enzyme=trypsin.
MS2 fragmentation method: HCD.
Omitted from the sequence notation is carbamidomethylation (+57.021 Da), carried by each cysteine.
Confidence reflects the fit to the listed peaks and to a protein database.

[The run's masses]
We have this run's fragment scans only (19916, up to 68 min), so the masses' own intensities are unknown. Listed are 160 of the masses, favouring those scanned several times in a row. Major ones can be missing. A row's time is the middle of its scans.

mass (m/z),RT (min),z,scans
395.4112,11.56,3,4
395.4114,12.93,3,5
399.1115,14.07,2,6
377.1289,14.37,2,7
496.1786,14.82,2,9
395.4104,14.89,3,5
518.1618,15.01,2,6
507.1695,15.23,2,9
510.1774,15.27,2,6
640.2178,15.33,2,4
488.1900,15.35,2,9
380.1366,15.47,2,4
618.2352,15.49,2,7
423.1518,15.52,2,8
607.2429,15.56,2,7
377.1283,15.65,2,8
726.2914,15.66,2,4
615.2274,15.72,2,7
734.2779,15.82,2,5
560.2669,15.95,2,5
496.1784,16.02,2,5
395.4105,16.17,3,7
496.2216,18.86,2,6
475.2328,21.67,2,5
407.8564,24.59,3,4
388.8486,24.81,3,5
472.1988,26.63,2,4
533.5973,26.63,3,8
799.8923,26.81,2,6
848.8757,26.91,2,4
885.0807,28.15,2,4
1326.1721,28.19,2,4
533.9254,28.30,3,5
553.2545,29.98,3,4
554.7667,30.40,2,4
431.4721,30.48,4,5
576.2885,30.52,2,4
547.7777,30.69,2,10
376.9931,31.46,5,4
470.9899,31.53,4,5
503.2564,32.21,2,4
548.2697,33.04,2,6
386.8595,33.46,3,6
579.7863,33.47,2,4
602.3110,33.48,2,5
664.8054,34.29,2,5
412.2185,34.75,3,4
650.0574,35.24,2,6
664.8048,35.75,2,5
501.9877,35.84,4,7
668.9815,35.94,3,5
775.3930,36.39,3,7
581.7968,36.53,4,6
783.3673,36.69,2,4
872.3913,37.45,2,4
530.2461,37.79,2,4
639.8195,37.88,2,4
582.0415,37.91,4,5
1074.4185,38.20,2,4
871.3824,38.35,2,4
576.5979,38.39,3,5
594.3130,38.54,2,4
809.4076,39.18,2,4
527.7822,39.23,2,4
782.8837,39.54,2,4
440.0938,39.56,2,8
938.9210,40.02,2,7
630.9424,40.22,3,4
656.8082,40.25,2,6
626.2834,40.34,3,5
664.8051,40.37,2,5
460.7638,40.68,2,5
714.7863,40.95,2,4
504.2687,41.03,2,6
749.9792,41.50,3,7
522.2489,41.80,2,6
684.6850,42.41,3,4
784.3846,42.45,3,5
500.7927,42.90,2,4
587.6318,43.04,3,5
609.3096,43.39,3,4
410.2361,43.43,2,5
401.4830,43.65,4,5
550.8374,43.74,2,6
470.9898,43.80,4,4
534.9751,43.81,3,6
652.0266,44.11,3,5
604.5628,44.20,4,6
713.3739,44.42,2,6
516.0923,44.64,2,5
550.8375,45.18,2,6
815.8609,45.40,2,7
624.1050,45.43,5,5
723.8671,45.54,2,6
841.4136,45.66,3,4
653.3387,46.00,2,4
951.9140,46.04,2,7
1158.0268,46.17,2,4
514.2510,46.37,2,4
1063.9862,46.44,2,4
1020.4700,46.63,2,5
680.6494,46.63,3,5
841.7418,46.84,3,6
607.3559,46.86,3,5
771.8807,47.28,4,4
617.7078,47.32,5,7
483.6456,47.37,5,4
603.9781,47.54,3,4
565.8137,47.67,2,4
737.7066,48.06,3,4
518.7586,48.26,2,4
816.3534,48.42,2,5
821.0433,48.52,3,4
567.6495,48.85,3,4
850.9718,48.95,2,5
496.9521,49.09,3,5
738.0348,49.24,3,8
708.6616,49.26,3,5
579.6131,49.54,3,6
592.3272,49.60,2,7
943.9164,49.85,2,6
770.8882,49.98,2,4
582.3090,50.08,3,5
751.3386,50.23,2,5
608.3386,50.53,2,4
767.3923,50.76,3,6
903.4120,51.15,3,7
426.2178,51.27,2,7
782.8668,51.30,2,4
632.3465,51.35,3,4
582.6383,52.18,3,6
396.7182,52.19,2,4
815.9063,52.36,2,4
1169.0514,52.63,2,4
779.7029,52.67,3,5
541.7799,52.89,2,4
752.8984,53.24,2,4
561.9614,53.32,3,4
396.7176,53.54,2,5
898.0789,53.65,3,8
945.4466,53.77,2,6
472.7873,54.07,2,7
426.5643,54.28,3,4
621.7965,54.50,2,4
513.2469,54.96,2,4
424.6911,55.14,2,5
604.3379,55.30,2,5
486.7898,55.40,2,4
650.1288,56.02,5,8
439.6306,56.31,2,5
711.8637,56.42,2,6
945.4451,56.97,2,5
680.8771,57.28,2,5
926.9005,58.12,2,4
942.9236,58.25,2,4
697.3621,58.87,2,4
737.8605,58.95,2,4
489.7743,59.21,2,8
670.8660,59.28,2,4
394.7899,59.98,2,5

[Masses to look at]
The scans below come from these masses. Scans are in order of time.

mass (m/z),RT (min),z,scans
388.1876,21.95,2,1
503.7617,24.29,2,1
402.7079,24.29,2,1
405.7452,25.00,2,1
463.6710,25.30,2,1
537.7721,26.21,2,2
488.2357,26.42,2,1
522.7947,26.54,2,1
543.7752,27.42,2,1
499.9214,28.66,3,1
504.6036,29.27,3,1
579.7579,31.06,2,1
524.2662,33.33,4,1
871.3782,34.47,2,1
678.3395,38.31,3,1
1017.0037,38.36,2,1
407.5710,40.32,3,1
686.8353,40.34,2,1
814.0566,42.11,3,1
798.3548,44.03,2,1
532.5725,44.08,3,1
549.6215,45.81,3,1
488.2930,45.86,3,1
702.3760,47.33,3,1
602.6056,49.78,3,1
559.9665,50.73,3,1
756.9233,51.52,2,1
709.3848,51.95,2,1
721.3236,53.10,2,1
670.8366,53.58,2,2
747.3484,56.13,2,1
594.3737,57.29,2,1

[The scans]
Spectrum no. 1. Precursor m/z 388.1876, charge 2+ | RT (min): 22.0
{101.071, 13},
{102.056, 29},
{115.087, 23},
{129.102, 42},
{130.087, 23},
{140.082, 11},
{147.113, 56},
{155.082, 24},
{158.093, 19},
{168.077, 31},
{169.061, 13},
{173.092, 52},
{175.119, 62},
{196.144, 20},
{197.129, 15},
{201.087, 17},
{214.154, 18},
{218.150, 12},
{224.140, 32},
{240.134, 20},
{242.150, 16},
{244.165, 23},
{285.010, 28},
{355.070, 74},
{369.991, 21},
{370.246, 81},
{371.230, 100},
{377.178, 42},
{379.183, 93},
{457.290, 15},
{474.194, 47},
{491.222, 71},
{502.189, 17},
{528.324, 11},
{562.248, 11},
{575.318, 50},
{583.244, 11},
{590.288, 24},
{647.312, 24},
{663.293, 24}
Ranking:
1) QGVNSDR - 0.95
Assignments:
175.119 y1 +R
377.178 y3 +SD
491.222 y4 +N
590.288 y5 +V
647.312 y6 +G
474.194 y4-NH3
168.077 b2-H2O
169.061 b2-NH3
583.244 b6-H2O
101.071 a1
158.093 a2
379.183 precursor-H2O++

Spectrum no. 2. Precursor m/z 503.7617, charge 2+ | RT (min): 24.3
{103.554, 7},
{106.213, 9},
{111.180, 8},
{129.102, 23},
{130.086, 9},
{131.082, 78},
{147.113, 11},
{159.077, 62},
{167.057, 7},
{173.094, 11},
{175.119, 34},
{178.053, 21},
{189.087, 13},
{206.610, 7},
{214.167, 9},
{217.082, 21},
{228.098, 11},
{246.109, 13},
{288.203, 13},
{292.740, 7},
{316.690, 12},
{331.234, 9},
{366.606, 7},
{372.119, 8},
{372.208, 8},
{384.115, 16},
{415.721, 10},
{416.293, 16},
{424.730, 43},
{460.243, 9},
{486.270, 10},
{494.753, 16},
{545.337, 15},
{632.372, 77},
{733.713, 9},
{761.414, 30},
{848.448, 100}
Ranking:
1) SASESEIKR - 0.99
Assignments:
175.119 y1 +R
416.293 y3 +IK
545.337 y4 +E
632.372 y5 +S
316.690 y5++
761.414 y6 +E
848.448 y7 +S
424.730 y7++
460.243 y8++ +A
159.077 b2 +SA
246.109 b3 +S
372.208 y6-H2O++
415.721 y7-H2O++
228.098 b3-H2O
131.082 a2
494.753 precursor-H2O++
189.087 internal SE-CO
217.082 internal SE

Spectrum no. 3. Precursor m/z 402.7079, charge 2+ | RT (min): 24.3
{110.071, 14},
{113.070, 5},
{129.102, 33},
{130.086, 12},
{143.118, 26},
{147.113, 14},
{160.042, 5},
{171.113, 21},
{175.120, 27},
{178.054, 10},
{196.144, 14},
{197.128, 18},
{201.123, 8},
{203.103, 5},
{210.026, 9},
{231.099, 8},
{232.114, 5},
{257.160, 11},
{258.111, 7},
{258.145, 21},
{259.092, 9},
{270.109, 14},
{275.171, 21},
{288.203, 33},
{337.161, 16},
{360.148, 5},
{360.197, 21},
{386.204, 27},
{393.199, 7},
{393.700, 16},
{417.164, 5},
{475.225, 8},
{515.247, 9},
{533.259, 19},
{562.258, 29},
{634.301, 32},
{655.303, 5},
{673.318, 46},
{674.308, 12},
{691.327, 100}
Ranking:
1) LGTEEQK - 0.65
2) IGTEEQK - 0.25
Leucine and isoleucine cannot be told apart here.
Assignments for the leading candidate:
147.113 y1 +K
275.171 y2 +Q
533.259 y4 +EE
634.301 y5 +T
691.327 y6 +G
171.113 b2 +LG
129.102 y1-H2O
130.086 y1-NH3
257.160 y2-H2O
258.145 y2-NH3
386.204 y3-H2O
515.247 y4-H2O
673.318 y6-H2O
337.161 y6-H2O++
143.118 a2
393.700 precursor-H2O++
203.103 internal TE-CO
231.099 internal TE
259.092 internal EE
417.164 internal GTEE

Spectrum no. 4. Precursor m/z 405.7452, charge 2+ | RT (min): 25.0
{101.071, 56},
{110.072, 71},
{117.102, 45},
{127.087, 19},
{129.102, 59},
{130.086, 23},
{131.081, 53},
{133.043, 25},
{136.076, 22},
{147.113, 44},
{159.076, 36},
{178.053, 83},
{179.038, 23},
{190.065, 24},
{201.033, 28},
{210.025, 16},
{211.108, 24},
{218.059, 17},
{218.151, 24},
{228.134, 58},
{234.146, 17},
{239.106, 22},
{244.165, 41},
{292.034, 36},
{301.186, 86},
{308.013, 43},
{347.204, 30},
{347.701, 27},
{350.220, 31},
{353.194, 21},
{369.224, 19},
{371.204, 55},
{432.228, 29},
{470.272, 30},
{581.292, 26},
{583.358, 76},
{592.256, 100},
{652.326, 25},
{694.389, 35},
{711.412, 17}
Ranking:
1) VQIVHSK - 0.99
Assignments:
147.113 y1 +K
234.146 y2 +S
371.204 y3 +H
470.272 y4 +V
583.358 y5 +I
711.412 y6 +Q
228.134 b2 +VQ
129.102 y1-H2O
130.086 y1-NH3
353.194 y3-H2O
694.389 y6-NH3
347.204 y6-H2O++
347.701 y6-NH3++
211.108 b2-NH3
350.220 internal IVH
101.071 Imm-Q
110.072 Imm-H

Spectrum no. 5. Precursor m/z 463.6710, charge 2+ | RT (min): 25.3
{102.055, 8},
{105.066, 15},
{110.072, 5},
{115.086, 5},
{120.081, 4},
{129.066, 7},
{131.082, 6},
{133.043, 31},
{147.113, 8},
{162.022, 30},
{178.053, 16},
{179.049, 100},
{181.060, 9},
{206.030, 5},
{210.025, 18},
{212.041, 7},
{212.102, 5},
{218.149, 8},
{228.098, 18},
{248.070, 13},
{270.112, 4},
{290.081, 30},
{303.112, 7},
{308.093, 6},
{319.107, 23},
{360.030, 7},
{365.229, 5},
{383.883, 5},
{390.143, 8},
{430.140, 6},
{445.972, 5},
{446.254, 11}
Ranking:
1) SCAAAGTEC - 0.99
Assignments:
179.049 y1 +C
308.093 y2 +E
248.070 b2 +SC
319.107 b3 +A
390.143 b4 +A
290.081 y2-H2O
129.066 internal AG
303.112 internal CAA
102.055 Imm-E
133.043 Imm-C(cam)

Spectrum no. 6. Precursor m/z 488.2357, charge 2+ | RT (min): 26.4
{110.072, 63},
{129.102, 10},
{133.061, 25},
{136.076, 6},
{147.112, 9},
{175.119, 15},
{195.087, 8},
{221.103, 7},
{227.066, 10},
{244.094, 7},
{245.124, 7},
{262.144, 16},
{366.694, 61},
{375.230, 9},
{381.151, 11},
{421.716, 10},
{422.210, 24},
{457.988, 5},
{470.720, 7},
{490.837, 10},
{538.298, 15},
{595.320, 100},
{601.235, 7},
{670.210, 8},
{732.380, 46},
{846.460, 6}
Ranking:
1) DQHGYISR - 0.99
Assignments:
175.119 y1 +R
375.230 y3 +IS
538.298 y4 +Y
595.320 y5 +G
732.380 y6 +H
366.694 y6++
244.094 b2 +DQ
381.151 b3 +H
601.235 b5 +GY
245.124 y2-NH3
421.716 y7-H2O++
422.210 y7-NH3++
227.066 b2-NH3
195.087 internal HG
110.072 Imm-H
136.076 Imm-Y

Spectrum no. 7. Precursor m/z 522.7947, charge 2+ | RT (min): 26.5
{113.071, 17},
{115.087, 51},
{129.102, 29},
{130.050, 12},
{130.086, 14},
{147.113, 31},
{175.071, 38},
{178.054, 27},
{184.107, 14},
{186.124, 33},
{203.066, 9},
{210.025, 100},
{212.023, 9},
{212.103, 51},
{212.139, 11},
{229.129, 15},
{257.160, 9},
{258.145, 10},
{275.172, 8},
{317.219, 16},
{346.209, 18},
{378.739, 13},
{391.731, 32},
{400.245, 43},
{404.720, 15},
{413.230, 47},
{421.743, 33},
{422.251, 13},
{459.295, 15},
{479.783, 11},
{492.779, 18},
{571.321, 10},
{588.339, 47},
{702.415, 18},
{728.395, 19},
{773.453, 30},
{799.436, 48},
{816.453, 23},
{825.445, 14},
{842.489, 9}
Ranking: not identified

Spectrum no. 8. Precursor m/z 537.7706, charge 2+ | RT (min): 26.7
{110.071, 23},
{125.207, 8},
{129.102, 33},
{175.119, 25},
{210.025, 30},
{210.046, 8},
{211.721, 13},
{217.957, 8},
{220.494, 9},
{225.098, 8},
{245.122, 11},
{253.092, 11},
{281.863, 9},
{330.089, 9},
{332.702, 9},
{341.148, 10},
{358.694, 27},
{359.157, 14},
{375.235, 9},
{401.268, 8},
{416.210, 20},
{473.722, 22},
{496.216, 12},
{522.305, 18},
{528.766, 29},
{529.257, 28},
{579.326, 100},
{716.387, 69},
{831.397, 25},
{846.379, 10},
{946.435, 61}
Ranking:
1) KDDHGFISR - 0.99
Assignments:
175.119 y1 +R
375.235 y3 +IS
522.305 y4 +F
579.326 y5 +G
716.387 y6 +H
358.694 y6++
416.210 y7++ +D
946.435 y8 +D
473.722 y8++
359.157 b3 +KDD
496.216 b4 +H
245.122 y2-NH3
341.148 b3-H2O
528.766 precursor-H2O++
529.257 precursor-NH3++
225.098 internal DH-CO
253.092 internal DH
110.071 Imm-H

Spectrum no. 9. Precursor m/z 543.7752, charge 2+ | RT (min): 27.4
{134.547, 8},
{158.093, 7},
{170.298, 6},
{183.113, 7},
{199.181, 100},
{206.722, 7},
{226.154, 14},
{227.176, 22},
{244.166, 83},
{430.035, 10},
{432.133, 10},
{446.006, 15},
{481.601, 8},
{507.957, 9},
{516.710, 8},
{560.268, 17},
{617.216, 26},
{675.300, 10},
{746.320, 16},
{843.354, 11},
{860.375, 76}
Ranking:
1) IINADSNDPK - 0.99
Assignments:
244.166 y2 +PK
560.268 y5 +SND
675.300 y6 +D
860.375 y8 +NA
227.176 b2 +II
226.154 y2-H2O
843.354 y8-NH3
199.181 a2
432.133 internal DSND

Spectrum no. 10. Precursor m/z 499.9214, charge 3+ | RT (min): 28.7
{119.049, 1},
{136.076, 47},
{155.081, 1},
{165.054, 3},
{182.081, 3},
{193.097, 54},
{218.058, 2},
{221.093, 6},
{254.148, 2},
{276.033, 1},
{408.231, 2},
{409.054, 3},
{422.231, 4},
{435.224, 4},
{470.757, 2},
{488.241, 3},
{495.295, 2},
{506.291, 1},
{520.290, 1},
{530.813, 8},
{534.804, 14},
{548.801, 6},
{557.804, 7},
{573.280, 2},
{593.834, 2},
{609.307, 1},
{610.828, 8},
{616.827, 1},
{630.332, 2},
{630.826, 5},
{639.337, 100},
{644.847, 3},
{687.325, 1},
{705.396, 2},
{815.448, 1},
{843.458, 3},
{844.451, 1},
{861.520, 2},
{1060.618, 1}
Ranking: unidentified

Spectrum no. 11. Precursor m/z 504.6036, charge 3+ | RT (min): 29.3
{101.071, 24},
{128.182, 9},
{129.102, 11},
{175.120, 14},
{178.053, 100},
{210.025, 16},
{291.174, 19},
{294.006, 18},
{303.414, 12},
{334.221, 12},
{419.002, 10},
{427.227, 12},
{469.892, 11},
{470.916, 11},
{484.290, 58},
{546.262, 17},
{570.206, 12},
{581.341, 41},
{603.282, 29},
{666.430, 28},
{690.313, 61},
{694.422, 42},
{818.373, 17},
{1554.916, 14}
Ranking:
1) VRVEPIQSGGGQER - 0.99
Assignments:
175.120 y1 +R
546.262 y5
603.282 y6 +G
690.313 y7 +S
818.373 y8 +Q
484.290 b4
581.341 b5 +P
291.174 b5++
694.422 b6 +I
666.430 a6
101.071 Imm-Q

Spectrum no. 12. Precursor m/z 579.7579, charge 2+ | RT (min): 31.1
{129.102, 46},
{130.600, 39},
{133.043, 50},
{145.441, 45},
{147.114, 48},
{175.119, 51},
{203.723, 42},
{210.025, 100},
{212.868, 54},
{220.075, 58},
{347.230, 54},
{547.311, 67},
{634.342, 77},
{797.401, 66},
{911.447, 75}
Ranking:
1) CSNYSAESLK - 0.99
Assignments:
147.114 y1 +K
347.230 y3 +SL
547.311 y5 +AE
634.342 y6 +S
797.401 y7 +Y
911.447 y8 +N
129.102 y1-H2O
133.043 a1
220.075 a2

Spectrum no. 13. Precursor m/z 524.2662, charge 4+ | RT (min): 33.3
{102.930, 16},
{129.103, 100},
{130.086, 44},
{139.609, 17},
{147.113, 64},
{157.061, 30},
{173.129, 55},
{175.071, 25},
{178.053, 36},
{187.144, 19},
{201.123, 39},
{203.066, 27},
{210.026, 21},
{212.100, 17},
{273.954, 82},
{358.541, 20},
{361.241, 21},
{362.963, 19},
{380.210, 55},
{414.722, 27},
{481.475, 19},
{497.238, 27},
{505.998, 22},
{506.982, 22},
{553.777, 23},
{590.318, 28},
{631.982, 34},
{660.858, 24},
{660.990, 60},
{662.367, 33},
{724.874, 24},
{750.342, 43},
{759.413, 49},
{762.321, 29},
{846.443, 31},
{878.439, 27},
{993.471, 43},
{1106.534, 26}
Ranking:
1) ISDSDKQTILDKCNDTIK - 0.99
Assignments:
147.113 y1 +K
361.241 y3 +TI
590.318 y5 +ND
750.342 y6 +C
878.439 y7 +K
993.471 y8 +D
497.238 y8++
1106.534 y9 +L
553.777 y9++
660.858 y11++ +TI
724.874 y12++ +Q
846.443 y14++ +DK
631.982 y16+++ +DS
660.990 y17+++ +S
201.123 b2 +IS
129.103 y1-H2O
130.086 y1-NH3
173.129 a2
175.071 internal SD-CO
203.066 internal SD

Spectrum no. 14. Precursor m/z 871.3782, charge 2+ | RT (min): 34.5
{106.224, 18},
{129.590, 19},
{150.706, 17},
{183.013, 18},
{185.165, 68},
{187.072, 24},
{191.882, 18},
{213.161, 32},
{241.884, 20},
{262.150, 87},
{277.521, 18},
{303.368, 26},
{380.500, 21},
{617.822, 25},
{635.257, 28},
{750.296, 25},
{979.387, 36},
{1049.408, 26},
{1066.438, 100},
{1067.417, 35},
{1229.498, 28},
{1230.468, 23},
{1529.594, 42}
Ranking:
1) VLGENYSTQDEEDSR - 0.99
Assignments:
262.150 y2 +SR
635.257 y5 +EED
750.296 y6 +D
979.387 y8 +TQ
1066.438 y9 +S
1229.498 y10 +Y
1529.594 y13 +GEN
213.161 b2 +VL
1049.408 y9-NH3
185.165 a2
187.072 internal GE

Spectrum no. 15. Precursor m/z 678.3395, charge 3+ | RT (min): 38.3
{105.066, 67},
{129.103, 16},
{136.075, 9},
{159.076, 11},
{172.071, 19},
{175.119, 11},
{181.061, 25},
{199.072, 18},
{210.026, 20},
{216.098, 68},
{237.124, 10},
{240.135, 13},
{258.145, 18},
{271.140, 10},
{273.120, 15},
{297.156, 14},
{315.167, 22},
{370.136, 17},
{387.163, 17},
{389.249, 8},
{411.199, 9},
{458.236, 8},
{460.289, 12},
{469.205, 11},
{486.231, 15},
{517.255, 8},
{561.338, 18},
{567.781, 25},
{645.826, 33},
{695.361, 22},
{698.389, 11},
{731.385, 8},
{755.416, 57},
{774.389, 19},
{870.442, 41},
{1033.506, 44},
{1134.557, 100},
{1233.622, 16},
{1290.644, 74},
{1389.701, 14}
Ranking:
1) SQGNVSAVGVTYDGHTALTR - 0.99
Assignments:
175.119 y1 +R
389.249 y3 +LT
460.289 y4 +A
561.338 y5 +T
698.389 y6 +H
755.416 y7 +G
870.442 y8 +D
1033.506 y9 +Y
517.255 y9++
1134.557 y10 +T
567.781 y10++
1233.622 y11 +V
1290.644 y12 +G
645.826 y12++
1389.701 y13 +V
695.361 y13++
774.389 y15++ +SA
216.098 b2 +SQ
273.120 b3 +G
387.163 b4 +N
486.231 b5 +V
199.072 b2-NH3
370.136 b4-NH3
469.205 b5-NH3
458.236 a5
159.076 internal SA
172.071 internal GN
240.135 internal VSA-H2O
258.145 internal VSA
271.140 internal GNV
315.167 internal SAVG
136.075 Imm-Y

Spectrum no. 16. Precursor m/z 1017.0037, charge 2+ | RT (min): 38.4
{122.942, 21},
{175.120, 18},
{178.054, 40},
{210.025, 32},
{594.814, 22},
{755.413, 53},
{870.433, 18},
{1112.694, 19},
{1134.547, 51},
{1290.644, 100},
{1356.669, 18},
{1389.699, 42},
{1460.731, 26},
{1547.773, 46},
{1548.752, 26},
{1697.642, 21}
Same neutral mass as scan 15, at another charge and at about the same time. Recurring here: scan 15's y1, y7, y8, y10, y12 and y13.
Ranking:
1) SQGNVSAVGVTYDGHTALTR - 0.90
Assignments:
175.120 y1 +R
755.413 y7
870.433 y8 +D
1134.547 y10 +TY
1290.644 y12 +GV
1389.699 y13 +V
1460.731 y14 +A
1547.773 y15 +S

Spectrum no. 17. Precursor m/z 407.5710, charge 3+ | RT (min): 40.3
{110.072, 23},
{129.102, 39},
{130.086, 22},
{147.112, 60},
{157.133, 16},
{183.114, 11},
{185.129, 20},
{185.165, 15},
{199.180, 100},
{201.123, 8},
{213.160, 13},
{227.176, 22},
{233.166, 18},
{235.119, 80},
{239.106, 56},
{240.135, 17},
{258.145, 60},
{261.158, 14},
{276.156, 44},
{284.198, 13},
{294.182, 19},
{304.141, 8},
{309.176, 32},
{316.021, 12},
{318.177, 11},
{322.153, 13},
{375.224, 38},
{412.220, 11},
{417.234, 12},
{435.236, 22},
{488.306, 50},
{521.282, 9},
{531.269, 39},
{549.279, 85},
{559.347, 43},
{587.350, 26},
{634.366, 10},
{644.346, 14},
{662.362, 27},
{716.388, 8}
Ranking:
1) HPSLNIALVEK - 0.99
Assignments:
147.112 y1 +K
276.156 y2 +E
375.224 y3 +V
488.306 y4 +L
559.347 y5 +A
235.119 b2 +HP
322.153 b3 +S
435.236 b4 +L
549.279 b5 +N
662.362 b6 +I
129.102 y1-H2O
130.086 y1-NH3
258.145 y2-H2O
304.141 b3-H2O
531.269 b5-H2O
644.346 b6-H2O
521.282 a5
634.366 a6
157.133 internal IA-CO
183.114 internal SL-H2O
185.129 internal IA
185.165 internal LV-CO
201.123 internal SL
213.160 internal LV
284.198 internal ALV
412.220 internal PSLN
110.072 Imm-H

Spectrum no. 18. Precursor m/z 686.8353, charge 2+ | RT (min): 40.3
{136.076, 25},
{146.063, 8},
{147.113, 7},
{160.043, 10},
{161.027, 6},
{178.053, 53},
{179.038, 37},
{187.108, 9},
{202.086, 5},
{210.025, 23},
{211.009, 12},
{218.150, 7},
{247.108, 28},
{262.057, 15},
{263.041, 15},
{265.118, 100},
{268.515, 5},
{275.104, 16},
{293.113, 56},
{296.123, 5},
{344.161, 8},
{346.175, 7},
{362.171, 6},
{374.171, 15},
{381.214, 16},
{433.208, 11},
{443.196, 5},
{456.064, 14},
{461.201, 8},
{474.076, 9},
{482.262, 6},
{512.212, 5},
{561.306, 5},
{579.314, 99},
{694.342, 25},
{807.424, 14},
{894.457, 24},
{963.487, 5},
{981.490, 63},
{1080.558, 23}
Ranking:
1) EYVSSIDPTYAK - 0.99
Assignments:
147.113 y1 +K
218.150 y2 +A
381.214 y3 +Y
482.262 y4 +T
579.314 y5 +P
694.342 y6 +D
807.424 y7 +I
894.457 y8 +S
981.490 y9 +S
1080.558 y10 +V
293.113 b2 +EY
561.306 y5-H2O
963.487 y9-H2O
275.104 b2-H2O
374.171 b3-H2O
461.201 b4-H2O
265.118 a2
187.108 internal VS
344.161 internal PTY-H2O
362.171 internal PTY
433.208 internal PTYA
136.076 Imm-Y

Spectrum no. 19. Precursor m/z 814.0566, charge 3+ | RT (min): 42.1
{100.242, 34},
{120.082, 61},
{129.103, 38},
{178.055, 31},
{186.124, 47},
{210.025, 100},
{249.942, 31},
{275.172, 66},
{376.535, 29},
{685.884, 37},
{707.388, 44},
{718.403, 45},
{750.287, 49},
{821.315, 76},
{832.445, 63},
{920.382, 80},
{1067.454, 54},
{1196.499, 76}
Ranking:
1) NYGDHYAVFEPGTRN(+0.98)TGTAIAGK - 0.85
2) NYGDHYAVFEPGTRNTGTAIAGK with an M+1 precursor - 0.05
A deamidated peptide is hard to tell from a heavier isotope of the unmodified one.
Assignments for the leading candidate:
275.172 y3 +AGK
718.403 y8
750.287 b6
821.315 b7 +A
920.382 b8 +V
1067.454 b9 +F
1196.499 b10 +E
129.103 y1-H2O
186.124 y2-H2O
120.082 Imm-F

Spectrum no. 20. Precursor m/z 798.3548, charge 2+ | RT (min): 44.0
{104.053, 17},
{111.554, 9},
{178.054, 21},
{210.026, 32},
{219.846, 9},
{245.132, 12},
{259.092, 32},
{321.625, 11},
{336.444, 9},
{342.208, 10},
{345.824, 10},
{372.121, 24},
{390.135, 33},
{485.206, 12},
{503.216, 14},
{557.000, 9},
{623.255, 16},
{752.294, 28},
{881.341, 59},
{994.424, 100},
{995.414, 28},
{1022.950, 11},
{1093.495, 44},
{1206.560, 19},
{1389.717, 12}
Ranking:
1) EEMLVIEECSNSR - 0.99
Assignments:
623.255 y5
752.294 y6 +E
881.341 y7 +E
994.424 y8 +I
1093.495 y9 +V
259.092 b2 +EE
390.135 b3 +M
503.216 b4 +L
372.121 b3-H2O
485.206 b4-H2O
245.132 internal ML
104.053 Imm-M

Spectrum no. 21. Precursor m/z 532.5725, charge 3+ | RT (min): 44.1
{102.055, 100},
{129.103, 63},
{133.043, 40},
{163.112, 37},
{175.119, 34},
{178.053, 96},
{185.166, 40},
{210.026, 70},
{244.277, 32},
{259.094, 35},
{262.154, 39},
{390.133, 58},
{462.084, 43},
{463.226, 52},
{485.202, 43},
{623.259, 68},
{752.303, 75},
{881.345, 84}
Same neutral mass as scan 20, in a different charge state and at about the same time. Shared peaks include that scan's b2, b3, y5, y6 and y7.
Ranking:
1) EEMLVIEECSNSR - 0.99
Assignments:
175.119 y1 +R
262.154 y2 +S
463.226 y4 +SN
623.259 y5 +C
752.303 y6 +E
881.345 y7 +E
259.094 b2 +EE
390.133 b3 +M
485.202 b4-H2O
102.055 a1
133.043 Imm-C(cam)

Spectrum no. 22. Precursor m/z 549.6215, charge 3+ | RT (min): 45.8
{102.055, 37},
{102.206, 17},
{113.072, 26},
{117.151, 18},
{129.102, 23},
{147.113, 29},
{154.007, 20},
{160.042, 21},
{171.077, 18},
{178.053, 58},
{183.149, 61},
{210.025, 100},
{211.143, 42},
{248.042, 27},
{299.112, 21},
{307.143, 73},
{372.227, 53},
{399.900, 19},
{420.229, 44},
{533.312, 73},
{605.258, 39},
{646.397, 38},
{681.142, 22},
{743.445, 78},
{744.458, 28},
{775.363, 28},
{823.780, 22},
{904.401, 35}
Ranking:
1) KMTDEIGEPILLCK - 0.99
Assignments:
147.113 y1 +K
307.143 y2 +C
420.229 y3 +L
533.312 y4 +L
646.397 y5 +I
743.445 y6 +P
372.227 y6++
605.258 b5
775.363 b7 +IG
904.401 b8 +E
129.102 y1-H2O
183.149 internal PI-CO
211.143 internal PI
102.055 Imm-E

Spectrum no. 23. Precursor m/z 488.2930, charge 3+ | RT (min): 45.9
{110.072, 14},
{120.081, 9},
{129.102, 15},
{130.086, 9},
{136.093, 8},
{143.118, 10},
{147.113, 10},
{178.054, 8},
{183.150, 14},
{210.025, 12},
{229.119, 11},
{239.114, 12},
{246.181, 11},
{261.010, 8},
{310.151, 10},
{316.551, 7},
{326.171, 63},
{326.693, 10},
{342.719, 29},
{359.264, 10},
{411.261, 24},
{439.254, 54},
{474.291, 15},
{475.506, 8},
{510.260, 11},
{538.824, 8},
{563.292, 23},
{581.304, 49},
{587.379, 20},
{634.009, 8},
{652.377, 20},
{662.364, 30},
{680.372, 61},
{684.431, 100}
Ranking:
1) GITHTAVVPLDLVK - 0.50
2) GLTHTAVVPLDLVK - 0.50
Leucine and isoleucine cannot be told apart here.
Assignments for the leading candidate:
147.113 y1 +K
246.181 y2 +V
359.264 y3 +L
474.291 y4 +D
587.379 y5 +L
684.431 y6 +P
342.719 y6++
510.260 b5
581.304 b6 +A
680.372 b7 +V
129.102 y1-H2O
130.086 y1-NH3
563.292 b6-H2O
662.364 b7-H2O
143.118 a2
652.377 a7
229.119 internal LD
239.114 internal TH
310.151 internal HTA
326.171 internal PLD
439.254 internal PLDL
110.072 Imm-H

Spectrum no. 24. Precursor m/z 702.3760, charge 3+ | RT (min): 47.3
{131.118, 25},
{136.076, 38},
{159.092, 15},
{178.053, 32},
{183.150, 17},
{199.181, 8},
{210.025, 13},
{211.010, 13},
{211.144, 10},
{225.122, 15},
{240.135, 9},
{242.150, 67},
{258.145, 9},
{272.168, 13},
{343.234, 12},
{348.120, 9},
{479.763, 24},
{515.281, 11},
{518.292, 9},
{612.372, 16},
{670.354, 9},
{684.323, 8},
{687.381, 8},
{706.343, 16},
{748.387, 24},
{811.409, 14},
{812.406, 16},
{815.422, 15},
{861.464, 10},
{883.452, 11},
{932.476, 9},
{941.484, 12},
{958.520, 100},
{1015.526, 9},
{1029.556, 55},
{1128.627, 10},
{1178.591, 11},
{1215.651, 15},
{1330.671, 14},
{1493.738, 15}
Ranking:
1) IQVTGIYDSVAPLTENEKK - 0.99
Assignments:
518.292 y4
748.387 y6 +TE
861.464 y7 +L
958.520 y8 +P
479.763 y8++
1029.556 y9 +A
515.281 y9++
1128.627 y10 +V
1215.651 y11 +S
1330.671 y12 +D
1493.738 y13 +Y
932.476 y17++
242.150 b2 +IQ
612.372 b6
941.484 y8-NH3
225.122 b2-NH3
183.150 internal PL-CO
211.144 internal PL
240.135 internal EK-H2O
258.145 internal EK
684.323 internal PLTENE
136.076 Imm-Y

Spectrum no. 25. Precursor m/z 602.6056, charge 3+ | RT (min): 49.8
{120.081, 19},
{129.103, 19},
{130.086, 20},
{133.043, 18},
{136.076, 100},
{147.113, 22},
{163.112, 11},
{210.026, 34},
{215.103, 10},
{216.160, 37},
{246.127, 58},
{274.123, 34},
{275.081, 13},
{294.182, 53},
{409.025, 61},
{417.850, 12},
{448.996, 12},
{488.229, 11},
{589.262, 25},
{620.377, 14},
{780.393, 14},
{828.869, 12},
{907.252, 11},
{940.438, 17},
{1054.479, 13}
Ranking:
1) CIVDTYNCCNLVFK - 0.99
Assignments:
147.113 y1 +K
294.182 y2 +F
620.377 y5 +NLV
940.438 y7 +CC
1054.479 y8 +N
274.123 b2 +CI
589.262 b5 +VDT
129.103 y1-H2O
130.086 y1-NH3
133.043 a1
246.127 a2
215.103 internal VD
275.081 internal NC
120.081 Imm-F
136.076 Imm-Y

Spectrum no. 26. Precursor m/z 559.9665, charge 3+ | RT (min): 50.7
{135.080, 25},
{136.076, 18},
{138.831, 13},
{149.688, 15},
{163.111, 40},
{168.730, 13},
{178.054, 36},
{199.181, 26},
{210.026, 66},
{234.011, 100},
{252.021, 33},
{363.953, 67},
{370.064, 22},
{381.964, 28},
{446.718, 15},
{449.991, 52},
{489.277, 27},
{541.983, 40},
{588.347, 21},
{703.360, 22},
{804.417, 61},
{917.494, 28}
Ranking:
1) AM(+15.99)GASTILITDVVQSR - 0.90
Assignments:
489.277 y4
588.347 y5 +V
703.360 y6 +D
804.417 y7 +T
917.494 y8 +I

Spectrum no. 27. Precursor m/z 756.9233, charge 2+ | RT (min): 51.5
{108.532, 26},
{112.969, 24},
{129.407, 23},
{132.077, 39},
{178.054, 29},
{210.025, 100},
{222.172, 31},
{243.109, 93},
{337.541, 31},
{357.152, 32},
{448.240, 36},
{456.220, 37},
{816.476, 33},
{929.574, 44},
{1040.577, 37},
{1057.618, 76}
Ranking:
1) NQNVQLLAALETAK - 0.90
Assignments:
448.240 y4
816.476 y8
929.574 y9 +L
1057.618 y10 +Q
243.109 b2 +NQ
357.152 b3 +N
456.220 b4 +V

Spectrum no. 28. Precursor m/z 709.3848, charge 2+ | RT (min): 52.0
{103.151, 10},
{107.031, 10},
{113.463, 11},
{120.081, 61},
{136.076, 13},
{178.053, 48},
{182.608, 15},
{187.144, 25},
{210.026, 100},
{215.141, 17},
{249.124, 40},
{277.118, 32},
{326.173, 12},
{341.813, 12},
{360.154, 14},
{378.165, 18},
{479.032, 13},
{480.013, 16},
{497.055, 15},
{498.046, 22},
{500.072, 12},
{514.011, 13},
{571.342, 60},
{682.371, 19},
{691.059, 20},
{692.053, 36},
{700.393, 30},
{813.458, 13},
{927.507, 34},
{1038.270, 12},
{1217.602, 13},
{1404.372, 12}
Ranking:
1) FETLNIEPDIVK - 0.99
Assignments:
571.342 y5
700.393 y6 +E
813.458 y7 +I
927.507 y8 +N
277.118 b2 +FE
378.165 b3 +T
682.371 y6-H2O
360.154 b3-H2O
249.124 a2
326.173 internal PDI
120.081 Imm-F

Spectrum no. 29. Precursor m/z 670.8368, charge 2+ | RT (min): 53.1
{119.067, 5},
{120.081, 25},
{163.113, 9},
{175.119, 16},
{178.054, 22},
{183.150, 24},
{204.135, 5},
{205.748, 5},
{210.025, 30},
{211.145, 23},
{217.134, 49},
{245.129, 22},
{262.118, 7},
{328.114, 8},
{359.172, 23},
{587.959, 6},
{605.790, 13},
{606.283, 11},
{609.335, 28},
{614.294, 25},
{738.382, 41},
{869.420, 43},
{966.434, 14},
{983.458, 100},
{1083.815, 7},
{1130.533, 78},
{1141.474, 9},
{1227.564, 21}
Ranking:
1) LPFNMESTFVR - 0.99
Assignments:
175.119 y1 +R
609.335 y5
738.382 y6 +E
869.420 y7 +M
983.458 y8 +N
1130.533 y9 +F
1227.564 y10 +P
614.294 y10++
211.145 b2 +LP
966.434 y8-NH3
605.790 y10-NH3++
183.150 a2
217.134 internal PF-CO
245.129 internal PF
262.118 internal FN
359.172 internal PFN
120.081 Imm-F

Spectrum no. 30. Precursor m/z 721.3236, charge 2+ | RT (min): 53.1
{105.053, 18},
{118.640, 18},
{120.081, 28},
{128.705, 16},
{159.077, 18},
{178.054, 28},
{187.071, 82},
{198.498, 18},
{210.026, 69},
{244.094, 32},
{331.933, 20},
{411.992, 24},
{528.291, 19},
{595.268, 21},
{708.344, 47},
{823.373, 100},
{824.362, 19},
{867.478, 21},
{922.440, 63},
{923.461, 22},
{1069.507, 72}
Ranking:
1) DAGEFVDLYCPR - 0.99
Assignments:
595.268 y4
708.344 y5 +L
823.373 y6 +D
922.440 y7 +V
1069.507 y8 +F
187.071 b2 +DA
244.094 b3 +G
159.077 a2
120.081 Imm-F

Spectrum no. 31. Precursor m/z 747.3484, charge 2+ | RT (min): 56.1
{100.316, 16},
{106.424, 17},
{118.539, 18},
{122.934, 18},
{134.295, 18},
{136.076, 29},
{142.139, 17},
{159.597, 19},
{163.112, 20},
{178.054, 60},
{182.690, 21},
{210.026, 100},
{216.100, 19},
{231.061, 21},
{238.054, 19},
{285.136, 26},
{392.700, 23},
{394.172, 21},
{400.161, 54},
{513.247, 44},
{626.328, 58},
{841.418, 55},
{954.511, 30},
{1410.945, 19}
Ranking:
1) FHDLLSQLDDQY - 0.99
Assignments:
285.136 b2 +FH
400.161 b3 +D
513.247 b4 +L
626.328 b5 +L
841.418 b7 +SQ
954.511 b8 +L
136.076 Imm-Y

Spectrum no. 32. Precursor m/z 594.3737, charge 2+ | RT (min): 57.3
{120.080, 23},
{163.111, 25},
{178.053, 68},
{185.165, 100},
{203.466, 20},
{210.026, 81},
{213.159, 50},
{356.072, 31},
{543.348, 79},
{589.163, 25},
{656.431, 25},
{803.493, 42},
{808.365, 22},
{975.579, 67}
Ranking:
1) LVTAFLPLVSK - 0.90
Assignments:
543.348 y5
656.431 y6 +L
803.493 y7 +F
975.579 y9 +TA
213.159 b2 +LV
185.165 a2
120.080 Imm-F

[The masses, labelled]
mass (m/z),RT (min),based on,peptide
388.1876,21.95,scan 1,QGVNSDR
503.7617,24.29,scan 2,SASESEIKR
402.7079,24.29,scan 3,LGTEEQK (I or L uncertain)
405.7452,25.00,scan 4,VQIVHSK
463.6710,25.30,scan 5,SCAAAGTEC
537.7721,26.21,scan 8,KDDHGFISR
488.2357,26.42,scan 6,DQHGYISR
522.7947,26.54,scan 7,not assigned
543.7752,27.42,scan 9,IINADSNDPK
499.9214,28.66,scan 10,not assigned
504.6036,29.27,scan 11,VRVEPIQSGGGQER
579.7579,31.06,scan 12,CSNYSAESLK
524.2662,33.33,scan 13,ISDSDKQTILDKCNDTIK
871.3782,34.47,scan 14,VLGENYSTQDEEDSR
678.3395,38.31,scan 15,SQGNVSAVGVTYDGHTALTR
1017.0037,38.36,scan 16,SQGNVSAVGVTYDGHTALTR
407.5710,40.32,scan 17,HPSLNIALVEK
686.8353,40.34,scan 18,EYVSSIDPTYAK
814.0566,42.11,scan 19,NYGDHYAVFEPGTRN(+0.98)TGTAIAGK
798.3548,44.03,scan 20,EEMLVIEECSNSR
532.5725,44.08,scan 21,EEMLVIEECSNSR
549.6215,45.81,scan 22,KMTDEIGEPILLCK
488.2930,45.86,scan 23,GITHTAVVPLDLVK (I or L uncertain)
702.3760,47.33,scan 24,IQVTGIYDSVAPLTENEKK
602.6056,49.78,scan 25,CIVDTYNCCNLVFK
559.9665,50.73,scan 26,AM(+15.99)GASTILITDVVQSR
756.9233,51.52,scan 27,NQNVQLLAALETAK
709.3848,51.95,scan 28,FETLNIEPDIVK
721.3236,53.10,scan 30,DAGEFVDLYCPR
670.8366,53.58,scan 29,LPFNMESTFVR
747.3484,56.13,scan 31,FHDLLSQLDDQY
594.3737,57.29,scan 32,LVTAFLPLVSK